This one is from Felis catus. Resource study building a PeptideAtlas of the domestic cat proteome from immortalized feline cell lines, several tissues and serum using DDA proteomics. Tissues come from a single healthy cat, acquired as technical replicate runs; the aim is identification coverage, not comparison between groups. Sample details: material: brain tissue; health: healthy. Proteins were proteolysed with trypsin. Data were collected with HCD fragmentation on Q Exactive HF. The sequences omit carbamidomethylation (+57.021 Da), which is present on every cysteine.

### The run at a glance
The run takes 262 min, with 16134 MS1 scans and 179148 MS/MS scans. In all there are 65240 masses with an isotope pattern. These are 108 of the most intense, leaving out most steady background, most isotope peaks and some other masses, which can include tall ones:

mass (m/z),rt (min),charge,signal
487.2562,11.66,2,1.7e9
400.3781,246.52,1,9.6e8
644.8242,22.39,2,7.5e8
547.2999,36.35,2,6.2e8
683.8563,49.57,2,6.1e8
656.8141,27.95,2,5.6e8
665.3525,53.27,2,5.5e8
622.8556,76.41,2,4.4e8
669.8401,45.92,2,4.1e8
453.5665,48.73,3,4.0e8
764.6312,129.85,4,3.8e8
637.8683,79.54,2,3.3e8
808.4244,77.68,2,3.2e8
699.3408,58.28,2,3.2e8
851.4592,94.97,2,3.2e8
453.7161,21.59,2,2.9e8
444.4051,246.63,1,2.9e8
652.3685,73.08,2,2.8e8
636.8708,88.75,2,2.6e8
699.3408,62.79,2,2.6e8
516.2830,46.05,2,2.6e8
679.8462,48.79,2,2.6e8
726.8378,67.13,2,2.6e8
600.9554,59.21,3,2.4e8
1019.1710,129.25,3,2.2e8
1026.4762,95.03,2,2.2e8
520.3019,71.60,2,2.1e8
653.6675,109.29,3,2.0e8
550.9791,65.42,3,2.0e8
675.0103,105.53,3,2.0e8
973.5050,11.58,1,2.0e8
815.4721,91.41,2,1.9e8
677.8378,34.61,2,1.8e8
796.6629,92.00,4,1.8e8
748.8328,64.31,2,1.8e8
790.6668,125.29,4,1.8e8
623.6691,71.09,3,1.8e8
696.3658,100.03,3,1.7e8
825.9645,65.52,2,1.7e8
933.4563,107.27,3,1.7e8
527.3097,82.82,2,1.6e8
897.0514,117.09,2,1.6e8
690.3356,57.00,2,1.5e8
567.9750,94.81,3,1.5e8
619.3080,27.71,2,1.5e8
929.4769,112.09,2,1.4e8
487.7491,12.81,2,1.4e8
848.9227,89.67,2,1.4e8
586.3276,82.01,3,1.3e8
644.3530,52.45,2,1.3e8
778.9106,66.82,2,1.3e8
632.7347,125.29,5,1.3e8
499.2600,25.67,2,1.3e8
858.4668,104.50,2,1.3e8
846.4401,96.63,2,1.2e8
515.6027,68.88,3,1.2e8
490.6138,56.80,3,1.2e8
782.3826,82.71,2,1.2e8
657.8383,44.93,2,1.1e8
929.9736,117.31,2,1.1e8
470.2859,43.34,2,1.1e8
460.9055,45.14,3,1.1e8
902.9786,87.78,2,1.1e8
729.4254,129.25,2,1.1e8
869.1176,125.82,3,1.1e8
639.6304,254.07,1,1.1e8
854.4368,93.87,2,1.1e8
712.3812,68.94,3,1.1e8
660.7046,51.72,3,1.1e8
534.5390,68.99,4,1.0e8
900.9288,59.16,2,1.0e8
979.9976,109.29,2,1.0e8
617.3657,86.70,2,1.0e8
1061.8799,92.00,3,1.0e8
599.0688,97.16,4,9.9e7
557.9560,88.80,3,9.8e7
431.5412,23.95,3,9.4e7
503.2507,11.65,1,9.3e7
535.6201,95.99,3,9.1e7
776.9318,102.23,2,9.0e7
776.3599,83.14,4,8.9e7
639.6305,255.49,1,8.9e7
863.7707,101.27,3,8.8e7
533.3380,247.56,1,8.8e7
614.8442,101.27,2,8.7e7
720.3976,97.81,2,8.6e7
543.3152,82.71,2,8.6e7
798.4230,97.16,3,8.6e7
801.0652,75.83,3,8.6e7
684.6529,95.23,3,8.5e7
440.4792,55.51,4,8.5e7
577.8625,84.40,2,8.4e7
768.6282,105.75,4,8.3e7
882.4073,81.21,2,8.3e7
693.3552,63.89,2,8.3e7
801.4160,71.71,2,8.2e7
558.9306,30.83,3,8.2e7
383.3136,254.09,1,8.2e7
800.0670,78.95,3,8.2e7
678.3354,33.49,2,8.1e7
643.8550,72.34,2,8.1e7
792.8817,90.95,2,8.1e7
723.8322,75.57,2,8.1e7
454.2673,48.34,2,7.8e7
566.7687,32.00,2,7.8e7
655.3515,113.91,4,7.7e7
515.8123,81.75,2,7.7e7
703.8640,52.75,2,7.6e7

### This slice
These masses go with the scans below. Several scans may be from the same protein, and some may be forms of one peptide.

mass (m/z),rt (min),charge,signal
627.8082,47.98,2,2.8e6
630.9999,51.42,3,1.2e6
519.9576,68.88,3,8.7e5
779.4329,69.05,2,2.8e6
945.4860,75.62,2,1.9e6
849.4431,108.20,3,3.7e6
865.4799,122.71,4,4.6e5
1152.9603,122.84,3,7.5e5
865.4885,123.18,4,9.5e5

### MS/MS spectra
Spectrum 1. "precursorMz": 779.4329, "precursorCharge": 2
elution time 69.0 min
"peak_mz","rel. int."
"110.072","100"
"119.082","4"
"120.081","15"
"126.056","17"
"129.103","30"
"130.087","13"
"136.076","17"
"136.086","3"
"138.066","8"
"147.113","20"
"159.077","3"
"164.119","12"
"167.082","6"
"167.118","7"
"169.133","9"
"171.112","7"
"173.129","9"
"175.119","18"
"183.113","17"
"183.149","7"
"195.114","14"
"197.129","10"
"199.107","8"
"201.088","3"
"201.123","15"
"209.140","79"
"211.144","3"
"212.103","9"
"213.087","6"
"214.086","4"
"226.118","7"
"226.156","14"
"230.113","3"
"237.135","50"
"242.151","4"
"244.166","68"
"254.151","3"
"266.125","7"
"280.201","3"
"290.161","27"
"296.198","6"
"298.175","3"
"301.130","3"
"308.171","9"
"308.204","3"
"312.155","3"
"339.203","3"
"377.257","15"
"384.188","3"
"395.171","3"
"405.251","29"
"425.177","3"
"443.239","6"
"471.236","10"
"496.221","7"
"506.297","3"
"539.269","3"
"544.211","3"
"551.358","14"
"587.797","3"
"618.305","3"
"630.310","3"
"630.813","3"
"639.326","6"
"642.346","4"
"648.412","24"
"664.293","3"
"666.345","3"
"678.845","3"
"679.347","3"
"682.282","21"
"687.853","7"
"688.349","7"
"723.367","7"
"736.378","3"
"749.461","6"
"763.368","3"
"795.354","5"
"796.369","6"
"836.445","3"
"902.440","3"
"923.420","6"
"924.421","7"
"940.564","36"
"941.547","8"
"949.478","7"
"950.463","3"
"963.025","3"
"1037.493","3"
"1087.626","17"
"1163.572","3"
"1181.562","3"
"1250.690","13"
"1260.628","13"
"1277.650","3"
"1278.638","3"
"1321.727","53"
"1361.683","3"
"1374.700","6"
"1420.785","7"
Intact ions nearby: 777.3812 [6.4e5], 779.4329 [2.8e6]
Top candidate: HVAYFPQIVSVAAR
Certainty: fairly high, 90%
Peak identities:
110.072  H immonium
209.140  a2
1321.727  y12
237.135  b2
940.564  y9
290.161  b3-H2O
175.119  y1
136.076  Y immonium
1087.626  y10
120.081  F immonium
1250.690  y11
471.236  b4
308.171  b3
226.118  PQ internal
1420.785  y13
171.112  VA internal
443.239  a4
242.151  QI internal
618.305  b5
339.203  PQI internal

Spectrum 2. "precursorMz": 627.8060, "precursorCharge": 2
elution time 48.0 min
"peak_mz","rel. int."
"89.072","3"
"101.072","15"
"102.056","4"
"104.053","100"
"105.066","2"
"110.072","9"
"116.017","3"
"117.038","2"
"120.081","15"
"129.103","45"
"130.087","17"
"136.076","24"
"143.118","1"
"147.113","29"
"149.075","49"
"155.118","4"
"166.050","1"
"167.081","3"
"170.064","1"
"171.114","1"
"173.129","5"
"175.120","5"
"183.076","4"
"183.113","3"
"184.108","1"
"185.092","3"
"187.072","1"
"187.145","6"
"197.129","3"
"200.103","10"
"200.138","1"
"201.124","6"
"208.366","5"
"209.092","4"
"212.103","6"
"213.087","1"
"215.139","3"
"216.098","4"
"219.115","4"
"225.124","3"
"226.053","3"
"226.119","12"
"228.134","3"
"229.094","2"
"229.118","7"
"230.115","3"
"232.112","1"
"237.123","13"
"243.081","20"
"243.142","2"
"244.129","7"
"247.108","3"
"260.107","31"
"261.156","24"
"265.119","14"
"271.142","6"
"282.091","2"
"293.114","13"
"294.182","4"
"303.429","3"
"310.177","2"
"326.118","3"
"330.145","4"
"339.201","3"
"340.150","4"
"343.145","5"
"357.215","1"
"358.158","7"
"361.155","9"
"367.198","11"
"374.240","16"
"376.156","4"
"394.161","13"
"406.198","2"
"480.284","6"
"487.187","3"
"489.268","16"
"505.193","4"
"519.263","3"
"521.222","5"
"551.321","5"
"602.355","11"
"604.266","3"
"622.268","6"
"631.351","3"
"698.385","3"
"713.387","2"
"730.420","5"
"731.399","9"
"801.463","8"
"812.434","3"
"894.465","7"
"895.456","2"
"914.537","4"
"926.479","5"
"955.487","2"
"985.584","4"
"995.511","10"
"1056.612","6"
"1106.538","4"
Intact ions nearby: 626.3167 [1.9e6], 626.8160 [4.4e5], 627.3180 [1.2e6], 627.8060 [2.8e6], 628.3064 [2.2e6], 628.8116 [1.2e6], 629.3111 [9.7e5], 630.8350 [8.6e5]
Top candidate: MQTYEIDLNK
Certainty: high, 99%
Peak identities:
104.053  M immonium
129.103  y1-H2O
260.107  b2
147.113  y1
136.076  Y immonium
261.156  y2
243.081  b2-NH3
130.087  y1-NH3
489.268  y4
374.240  y3
101.072  Q immonium
265.119  TY internal
293.114  YE internal
394.161  TYE internal
237.123  TY-CO internal
602.355  y5
995.511  y8
731.399  y6
361.155  b3
894.465  y7
244.129  y2-NH3
229.118  ID internal
201.124  ID-CO internal
212.103  QT-H2O internal
521.222  YEID internal
343.145  b3-H2O
102.056  E immonium
1106.538  y9-NH3
247.108  TY-H2O internal
230.115  QT internal
228.134  LN internal
713.387  y6-H2O
406.198  YEI internal
357.215  y3-NH3
200.138  LN-CO internal
232.112  a2
Probably co-isolated: AQAALAVNISAAR [z=2] - y1 175.120, b2 200.103, b3 271.142, y6 631.351, y7 730.420, y8 801.463, y10 985.584, y11 1056.612

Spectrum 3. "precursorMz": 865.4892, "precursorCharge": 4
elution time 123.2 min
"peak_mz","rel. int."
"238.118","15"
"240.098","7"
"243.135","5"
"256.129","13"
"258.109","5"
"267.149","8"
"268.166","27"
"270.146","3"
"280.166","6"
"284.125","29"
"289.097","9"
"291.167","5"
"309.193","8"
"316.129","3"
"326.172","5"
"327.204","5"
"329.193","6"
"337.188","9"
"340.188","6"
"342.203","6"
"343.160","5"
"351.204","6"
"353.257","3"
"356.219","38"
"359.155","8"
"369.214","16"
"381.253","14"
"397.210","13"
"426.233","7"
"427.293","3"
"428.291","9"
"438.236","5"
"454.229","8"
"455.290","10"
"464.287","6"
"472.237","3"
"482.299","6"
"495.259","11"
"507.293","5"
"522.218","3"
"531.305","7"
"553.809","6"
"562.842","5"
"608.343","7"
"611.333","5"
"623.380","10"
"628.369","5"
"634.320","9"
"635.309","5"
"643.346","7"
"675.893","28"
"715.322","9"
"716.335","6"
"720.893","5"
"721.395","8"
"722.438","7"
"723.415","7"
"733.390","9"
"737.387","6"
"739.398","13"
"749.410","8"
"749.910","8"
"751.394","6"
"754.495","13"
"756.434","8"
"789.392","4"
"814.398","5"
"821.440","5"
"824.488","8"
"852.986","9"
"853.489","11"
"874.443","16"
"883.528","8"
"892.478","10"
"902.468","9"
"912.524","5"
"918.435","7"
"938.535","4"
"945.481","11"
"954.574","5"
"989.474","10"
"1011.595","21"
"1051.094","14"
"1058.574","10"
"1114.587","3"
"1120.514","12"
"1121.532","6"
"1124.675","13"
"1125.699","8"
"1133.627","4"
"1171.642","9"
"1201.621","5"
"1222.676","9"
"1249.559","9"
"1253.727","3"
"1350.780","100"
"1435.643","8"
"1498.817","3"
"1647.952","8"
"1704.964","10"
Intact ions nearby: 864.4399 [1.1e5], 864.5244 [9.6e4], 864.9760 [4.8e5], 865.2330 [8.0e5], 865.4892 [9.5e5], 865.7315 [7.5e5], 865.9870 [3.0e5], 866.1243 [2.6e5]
Top candidate: LLEVPAVLTEQYPEGLGPTVPELGAEGLRPLAK selected as M+2
Certainty: fairly high, 85%
Peak identities:
1350.780  y13
356.219  b3
284.125  PEG internal
675.893  y13^2+
268.166  VPA internal
1011.595  y10
369.214  LGPT internal
238.118  GPT-H2O internal
381.253  PAVL internal
1051.094  y21^2+
256.129  GPT internal
397.210  EVPA internal
754.495  y7
1124.675  y11
853.489  y17^2+ 13C
623.380  b6
1704.964  y17
455.290  b4
852.986  y17^2+
428.291  y4
359.155  TEQ internal
883.528  y8
1647.952  y16
824.488  y16^2+
454.229  PEGLG internal
240.098  GAE-H2O internal
722.438  b7
340.188  PEL internal
342.203  LEV internal
482.299  PAVLT internal
258.109  GAE internal
326.172  EVP internal
954.574  y9
562.842  y11^2+
1253.727  y12
427.293  a4
522.218  TEQY internal

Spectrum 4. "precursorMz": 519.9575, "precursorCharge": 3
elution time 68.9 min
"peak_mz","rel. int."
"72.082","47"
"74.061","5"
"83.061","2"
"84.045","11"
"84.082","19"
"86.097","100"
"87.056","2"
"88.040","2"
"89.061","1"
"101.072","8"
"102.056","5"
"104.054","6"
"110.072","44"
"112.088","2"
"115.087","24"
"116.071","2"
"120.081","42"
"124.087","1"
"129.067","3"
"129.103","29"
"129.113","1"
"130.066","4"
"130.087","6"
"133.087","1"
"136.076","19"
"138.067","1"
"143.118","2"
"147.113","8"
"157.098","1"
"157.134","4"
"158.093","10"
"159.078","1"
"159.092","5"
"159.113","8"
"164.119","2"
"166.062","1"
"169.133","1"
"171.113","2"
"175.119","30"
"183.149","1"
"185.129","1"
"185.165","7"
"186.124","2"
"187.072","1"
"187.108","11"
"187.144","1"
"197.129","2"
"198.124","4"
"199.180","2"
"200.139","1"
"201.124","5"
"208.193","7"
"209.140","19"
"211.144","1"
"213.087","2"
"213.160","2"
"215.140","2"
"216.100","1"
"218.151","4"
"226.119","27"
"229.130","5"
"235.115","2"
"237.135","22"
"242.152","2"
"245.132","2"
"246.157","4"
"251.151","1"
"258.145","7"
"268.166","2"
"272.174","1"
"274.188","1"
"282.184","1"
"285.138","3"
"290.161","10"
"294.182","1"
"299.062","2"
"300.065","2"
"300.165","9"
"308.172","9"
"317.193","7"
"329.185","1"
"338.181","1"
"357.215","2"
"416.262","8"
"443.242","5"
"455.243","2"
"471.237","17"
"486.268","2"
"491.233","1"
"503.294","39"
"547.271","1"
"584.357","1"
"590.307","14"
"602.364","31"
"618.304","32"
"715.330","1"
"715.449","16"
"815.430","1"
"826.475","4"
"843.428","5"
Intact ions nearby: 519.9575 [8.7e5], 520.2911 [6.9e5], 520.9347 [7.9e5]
Same neutral mass as scan 1, at another charge and at about the same time. The peaks in common include that scan's b2, b3, b4, b5 and y1.
Top candidate: HVAYFPQIVSVAAR
Certainty: high, 99%
Peak identities:
86.097  L/I immonium
72.082  V immonium
110.072  H immonium
120.081  F immonium
503.294  y5
618.304  b5
602.364  y6
175.119  y1
226.119  PQ internal
237.135  b2
136.076  Y immonium
209.140  a2
471.237  b4
715.449  y7
590.307  a5
84.045  Q-NH3 immonium
187.108  VS internal
290.161  b3-H2O
158.093  y1-NH3
300.165  y3-NH3
308.172  b3
159.113  VS-CO internal
101.072  Q immonium
416.262  y4
185.165  IV-CO internal
317.193  y3
258.145  SVA internal
229.130  y2-NH3
443.242  a4
826.475  y8-NH3
198.124  PQ-CO internal
246.157  y2
171.113  VA internal
143.118  VA-CO internal
213.160  IV internal
242.152  QI internal
357.215  VSVA internal
112.088  R-NH3 immonium
486.268  y5-NH3
329.185  SVAA internal
584.357  y6-H2O
129.113  R immonium

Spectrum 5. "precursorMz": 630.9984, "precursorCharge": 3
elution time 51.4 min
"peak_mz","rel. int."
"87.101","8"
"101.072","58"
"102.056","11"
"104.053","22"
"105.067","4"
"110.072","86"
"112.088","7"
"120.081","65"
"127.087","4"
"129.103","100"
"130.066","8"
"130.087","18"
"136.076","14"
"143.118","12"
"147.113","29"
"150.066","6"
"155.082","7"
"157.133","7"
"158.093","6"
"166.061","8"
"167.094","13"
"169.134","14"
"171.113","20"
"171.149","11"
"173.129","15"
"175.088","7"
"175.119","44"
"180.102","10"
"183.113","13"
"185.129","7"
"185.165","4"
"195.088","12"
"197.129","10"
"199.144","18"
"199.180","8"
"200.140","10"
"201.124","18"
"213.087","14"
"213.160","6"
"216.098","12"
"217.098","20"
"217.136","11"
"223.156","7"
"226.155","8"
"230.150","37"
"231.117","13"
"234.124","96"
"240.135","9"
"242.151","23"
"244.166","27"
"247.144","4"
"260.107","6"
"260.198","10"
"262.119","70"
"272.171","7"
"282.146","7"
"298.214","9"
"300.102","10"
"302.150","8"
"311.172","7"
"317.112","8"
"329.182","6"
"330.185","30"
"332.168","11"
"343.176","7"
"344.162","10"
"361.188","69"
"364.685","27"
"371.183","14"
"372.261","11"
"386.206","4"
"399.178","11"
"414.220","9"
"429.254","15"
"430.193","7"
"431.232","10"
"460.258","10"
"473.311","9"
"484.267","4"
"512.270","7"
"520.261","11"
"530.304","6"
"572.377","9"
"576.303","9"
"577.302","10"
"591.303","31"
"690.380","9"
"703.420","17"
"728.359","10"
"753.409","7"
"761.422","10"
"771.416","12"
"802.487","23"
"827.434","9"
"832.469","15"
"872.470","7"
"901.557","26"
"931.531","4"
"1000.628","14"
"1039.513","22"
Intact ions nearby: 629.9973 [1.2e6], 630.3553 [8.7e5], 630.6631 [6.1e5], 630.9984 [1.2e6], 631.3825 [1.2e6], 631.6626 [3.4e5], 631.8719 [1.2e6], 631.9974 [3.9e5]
Top candidate: GFGHIGIAVPDVHGACKR
Certainty: high, 99%
Peak identities:
234.124  a3
110.072  H immonium
262.119  b3
120.081  F immonium
175.119  y1
591.303  y5
364.685  y6^2+
242.151  GIA internal
1039.513  y9
371.183  a4
520.261  y9^2+
399.178  b4
728.359  y6
414.220  y7^2+
827.434  y7
753.409  b8
112.088  R-NH3 immonium
158.093  y1-NH3

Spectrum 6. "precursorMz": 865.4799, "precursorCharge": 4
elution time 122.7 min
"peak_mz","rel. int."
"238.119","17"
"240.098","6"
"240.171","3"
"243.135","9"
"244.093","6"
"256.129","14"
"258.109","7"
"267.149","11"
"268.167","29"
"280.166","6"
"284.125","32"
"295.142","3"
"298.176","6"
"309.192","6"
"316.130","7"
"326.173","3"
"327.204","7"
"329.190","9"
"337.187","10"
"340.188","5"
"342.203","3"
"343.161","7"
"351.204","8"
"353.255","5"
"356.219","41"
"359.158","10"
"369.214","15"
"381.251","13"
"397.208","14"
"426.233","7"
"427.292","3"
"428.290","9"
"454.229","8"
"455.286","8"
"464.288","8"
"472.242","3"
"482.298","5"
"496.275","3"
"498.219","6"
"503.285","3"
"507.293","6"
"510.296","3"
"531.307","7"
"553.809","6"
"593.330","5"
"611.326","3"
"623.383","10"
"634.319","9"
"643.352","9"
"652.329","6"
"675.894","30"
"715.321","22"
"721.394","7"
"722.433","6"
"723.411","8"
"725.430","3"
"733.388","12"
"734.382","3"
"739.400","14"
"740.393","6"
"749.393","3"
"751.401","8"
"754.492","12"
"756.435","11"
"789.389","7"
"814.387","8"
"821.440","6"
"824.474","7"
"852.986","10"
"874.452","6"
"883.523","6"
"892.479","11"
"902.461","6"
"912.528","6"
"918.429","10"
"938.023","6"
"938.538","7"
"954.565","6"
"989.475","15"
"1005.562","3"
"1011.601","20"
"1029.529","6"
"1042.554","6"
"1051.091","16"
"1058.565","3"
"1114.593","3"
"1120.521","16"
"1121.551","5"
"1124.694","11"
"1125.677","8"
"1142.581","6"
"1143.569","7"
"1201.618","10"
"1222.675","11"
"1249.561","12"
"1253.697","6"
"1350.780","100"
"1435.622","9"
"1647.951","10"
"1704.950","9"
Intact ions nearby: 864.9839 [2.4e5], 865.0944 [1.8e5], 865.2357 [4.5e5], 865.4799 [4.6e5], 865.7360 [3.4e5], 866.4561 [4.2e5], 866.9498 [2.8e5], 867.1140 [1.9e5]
Top candidate: LLEVPAVLTEQYPEGLGPTVPELGAEGLRPLAK selected as M+2
Certainty: medium, 80%
Could also be: LLEVPAVLTEQ[Deamidated]YPEGLGPTVPELGAEGLRPLAK selected as M+1 [very low, 15%]
Peak identities (top candidate):
1350.780  y13
356.219  b3
284.125  PEG internal
675.894  y13^2+
268.167  VPA internal
1011.601  y10
238.119  GPT-H2O internal
1051.091  y21^2+
369.214  LGPT internal
397.208  EVPA internal
256.129  GPT internal
381.251  PAVL internal
754.492  y7
1124.694  y11
359.158  TEQ internal
623.383  b6
1647.951  y16
852.986  y17^2+
1704.950  y17
428.290  y4
455.286  b4
454.229  PEGLG internal
824.474  y16^2+
258.109  GAE internal
722.433  b7
240.098  GAE-H2O internal
883.523  y8
954.565  y9
938.023  y19^2+
1253.697  y12
280.166  PTV-H2O internal
298.176  PTV internal
1042.554  y21-NH3^2+
340.188  PEL internal
482.298  PAVLT internal
725.430  y14^2+
472.242  LTEQ internal
427.292  a4
326.173  EVP internal
342.203  LEV internal

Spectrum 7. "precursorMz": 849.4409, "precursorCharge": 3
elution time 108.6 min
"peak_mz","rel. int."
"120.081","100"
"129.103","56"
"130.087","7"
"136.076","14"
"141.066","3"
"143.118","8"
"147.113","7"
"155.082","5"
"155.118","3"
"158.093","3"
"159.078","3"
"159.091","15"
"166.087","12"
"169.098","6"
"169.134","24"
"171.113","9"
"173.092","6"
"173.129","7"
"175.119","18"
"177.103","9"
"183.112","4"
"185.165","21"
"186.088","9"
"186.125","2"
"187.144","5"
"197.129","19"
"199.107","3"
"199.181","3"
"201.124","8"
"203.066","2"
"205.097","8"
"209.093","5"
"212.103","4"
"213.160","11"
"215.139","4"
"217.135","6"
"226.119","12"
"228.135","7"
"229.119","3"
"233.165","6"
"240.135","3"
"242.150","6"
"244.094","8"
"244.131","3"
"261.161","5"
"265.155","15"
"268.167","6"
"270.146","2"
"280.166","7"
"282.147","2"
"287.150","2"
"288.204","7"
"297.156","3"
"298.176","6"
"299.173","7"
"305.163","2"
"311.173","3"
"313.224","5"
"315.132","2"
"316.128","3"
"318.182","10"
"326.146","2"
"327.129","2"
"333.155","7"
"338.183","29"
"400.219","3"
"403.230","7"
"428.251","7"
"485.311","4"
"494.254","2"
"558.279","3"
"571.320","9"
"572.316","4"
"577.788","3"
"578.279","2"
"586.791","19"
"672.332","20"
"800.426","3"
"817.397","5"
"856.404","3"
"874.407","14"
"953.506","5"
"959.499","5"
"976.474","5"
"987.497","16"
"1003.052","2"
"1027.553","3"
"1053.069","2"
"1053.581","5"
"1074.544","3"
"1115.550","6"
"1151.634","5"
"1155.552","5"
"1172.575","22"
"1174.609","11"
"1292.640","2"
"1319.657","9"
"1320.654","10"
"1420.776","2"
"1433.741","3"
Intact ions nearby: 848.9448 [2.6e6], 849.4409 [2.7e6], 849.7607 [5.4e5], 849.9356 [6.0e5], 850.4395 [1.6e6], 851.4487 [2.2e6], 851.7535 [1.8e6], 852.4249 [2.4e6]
Top candidate: ATLNPVWNETFVFNLKPGDVER
Certainty: fairly high, 90%
Peak identities:
120.081  F immonium
672.332  y6
175.119  y1
159.091  W immonium
403.230  y3
268.167  b3-H2O
173.092  b2
155.082  b2-H2O
800.426  y7
400.219  b4
1027.553  y9
158.093  y1-NH3
311.173  NPV internal

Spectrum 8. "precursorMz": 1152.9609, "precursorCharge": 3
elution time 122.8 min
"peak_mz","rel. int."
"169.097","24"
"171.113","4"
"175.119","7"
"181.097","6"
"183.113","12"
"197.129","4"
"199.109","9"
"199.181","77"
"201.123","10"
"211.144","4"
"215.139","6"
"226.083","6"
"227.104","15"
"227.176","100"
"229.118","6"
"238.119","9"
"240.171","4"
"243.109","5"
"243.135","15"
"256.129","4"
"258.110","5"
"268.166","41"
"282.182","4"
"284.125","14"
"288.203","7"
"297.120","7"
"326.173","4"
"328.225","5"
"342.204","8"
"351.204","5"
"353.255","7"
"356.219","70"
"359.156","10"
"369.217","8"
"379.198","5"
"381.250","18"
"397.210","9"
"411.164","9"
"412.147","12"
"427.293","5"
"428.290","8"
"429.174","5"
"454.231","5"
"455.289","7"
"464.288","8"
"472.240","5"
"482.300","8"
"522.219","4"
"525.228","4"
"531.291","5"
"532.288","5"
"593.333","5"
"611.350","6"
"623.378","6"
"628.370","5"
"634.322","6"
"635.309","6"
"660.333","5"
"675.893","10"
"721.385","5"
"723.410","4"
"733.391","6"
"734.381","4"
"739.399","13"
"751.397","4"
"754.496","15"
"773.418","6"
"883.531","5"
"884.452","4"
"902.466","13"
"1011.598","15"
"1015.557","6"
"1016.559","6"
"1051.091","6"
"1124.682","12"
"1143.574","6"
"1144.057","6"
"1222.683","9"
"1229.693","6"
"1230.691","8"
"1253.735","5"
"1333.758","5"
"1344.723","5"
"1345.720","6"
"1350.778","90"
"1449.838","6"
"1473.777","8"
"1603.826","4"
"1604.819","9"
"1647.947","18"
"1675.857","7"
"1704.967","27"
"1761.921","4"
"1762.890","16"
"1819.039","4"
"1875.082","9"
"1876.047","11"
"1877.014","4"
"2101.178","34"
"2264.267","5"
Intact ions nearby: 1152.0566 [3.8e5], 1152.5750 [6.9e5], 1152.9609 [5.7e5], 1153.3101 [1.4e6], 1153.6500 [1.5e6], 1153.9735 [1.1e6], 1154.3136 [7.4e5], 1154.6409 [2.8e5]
Top candidate: LLEVPAVLTEQYPEGLGPTVPELGAEGLRPLAK
Certainty: high, 99%
Peak identities:
227.176  b2
1350.778  y13
199.181  a2
356.219  b3
268.166  VPA internal
2101.178  y21
1704.967  y17
169.097  PA internal
1647.947  y16
381.250  PAVL internal
227.104  PE internal
1011.598  y10
754.496  y7
243.135  LE internal
284.125  PEG internal
1124.682  y11
201.123  y2-NH3
675.893  y13^2+
359.156  TEQ internal
238.119  GPT-H2O internal
397.210  EVPA internal
199.109  PT internal
1875.082  y19
342.204  LEV internal
482.300  PAVLT internal
428.290  y4
369.217  LGPT internal
455.289  b4
1449.838  y14
181.097  PT-H2O internal
1051.091  y21^2+
229.118  EV internal
623.378  b6
215.139  LT internal
1333.758  y13-NH3
427.293  a4
258.110  EQ internal
883.531  y8
328.225  a3
454.231  PEGLG internal
472.240  LTEQ internal
1253.735  y12
282.182  PLA internal
522.219  TEQY internal
256.129  GPT internal
326.173  EVP internal
197.129  VP internal
171.113  AV internal
211.144  PL internal
Probably co-isolated: QNADISAMQDTINKLENELR [z=2] - y1 175.119, b2 243.109, y2 288.203, b4 429.174, y4 531.291, y5 660.333, y6 773.418, y8 1015.557, y10 1229.693, y11 1344.723, y13 1603.826

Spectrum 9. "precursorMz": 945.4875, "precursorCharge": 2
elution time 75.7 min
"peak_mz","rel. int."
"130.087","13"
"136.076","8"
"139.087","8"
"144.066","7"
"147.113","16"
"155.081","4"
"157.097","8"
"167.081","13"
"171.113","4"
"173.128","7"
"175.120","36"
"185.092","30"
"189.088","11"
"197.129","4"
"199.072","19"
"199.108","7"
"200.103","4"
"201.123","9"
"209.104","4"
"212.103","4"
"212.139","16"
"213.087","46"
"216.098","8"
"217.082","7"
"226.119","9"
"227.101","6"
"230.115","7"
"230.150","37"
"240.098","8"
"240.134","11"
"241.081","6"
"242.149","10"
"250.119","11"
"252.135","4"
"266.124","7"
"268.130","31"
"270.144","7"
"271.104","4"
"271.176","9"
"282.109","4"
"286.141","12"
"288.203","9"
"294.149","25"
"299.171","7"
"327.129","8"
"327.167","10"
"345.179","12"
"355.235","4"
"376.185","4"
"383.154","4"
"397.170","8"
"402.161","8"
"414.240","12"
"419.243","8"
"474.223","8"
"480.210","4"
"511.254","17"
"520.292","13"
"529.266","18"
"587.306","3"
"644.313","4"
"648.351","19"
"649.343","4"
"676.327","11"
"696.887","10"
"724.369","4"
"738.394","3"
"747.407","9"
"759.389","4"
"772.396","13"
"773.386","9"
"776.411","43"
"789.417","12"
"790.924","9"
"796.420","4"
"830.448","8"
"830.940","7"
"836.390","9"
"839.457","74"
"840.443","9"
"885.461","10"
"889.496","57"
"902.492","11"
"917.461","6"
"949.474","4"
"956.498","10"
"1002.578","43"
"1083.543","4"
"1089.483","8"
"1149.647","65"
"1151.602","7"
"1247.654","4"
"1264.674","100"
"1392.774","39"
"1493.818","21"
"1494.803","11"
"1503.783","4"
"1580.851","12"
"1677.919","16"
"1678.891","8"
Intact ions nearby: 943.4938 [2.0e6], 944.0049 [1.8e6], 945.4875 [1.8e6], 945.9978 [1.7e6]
Top candidate: PDPSTKDFLLQQTMLR
Certainty: high, 99%
Peak identities:
1264.674  y10
839.457  y14^2+
1149.647  y9
889.496  y7
213.087  b2
776.411  y6
1002.578  y8
1392.774  y11
230.150  TK internal
175.120  y1
268.130  PST-H2O internal
185.092  a2
1493.818  y12
648.351  y5
529.266  PSTKD internal
212.139  TK-H2O internal
1677.919  y14
520.292  y4
345.179  TKD internal
1580.851  y13
286.141  PST internal
189.088  ST internal
676.327  PSTKDF internal
327.167  TKD-H2O internal
696.887  y11^2+
242.149  LQ internal
288.203  y2
747.407  y12^2+
790.924  y13^2+
271.176  y2-NH3
830.448  y14-H2O^2+
397.170  b4
419.243  y3
830.940  y14-NH3^2+
230.115  QT internal
212.103  QT-H2O internal
480.210  b5-H2O
759.389  y6-NH3
1247.654  y10-NH3
376.185  DFL internal
355.235  LLQ internal

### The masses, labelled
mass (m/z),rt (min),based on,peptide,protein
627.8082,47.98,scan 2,MQTYEIDLNK,SDHB
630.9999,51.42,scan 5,GFGHIGIAVPDVHGACKR,GLO1
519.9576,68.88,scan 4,HVAYFPQIVSVAAR,Isochorismatase domain containing 2 (A0ABI7ZZQ1)
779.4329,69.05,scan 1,HVAYFPQIVSVAAR,Isochorismatase domain containing 2 (A0ABI7ZZQ1)
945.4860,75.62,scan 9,PDPSTKDFLLQQTMLR,GLO1
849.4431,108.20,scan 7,ATLNPVWNETFVFNLKPGDVER,PRKCG
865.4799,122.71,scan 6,LLEVPAVLTEQYPEGLGPTVPELGAEGLRPLAK selected as M+2 (uncertain),Isochorismatase domain containing 2 (A0ABI7ZZQ1)
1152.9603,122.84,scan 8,LLEVPAVLTEQYPEGLGPTVPELGAEGLRPLAK,Isochorismatase domain containing 2 (A0ABI7ZZQ1)
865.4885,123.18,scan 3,LLEVPAVLTEQYPEGLGPTVPELGAEGLRPLAK selected as M+2,Isochorismatase domain containing 2 (A0ABI7ZZQ1)

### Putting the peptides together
- Scans 1, 3, 4, 6 and 8: 2 peptides of Isochorismatase domain containing 2 (A0ABI7ZZQ1). These scans cover residues 29-42 and 49-81 of its 441 residues.
- Scans 5 and 9: 2 peptides of Lactoylglutathione lyase (GLO1, A0ABI7ZTD3). These scans cover residues 23-38 and 124-141 of its 184 residues.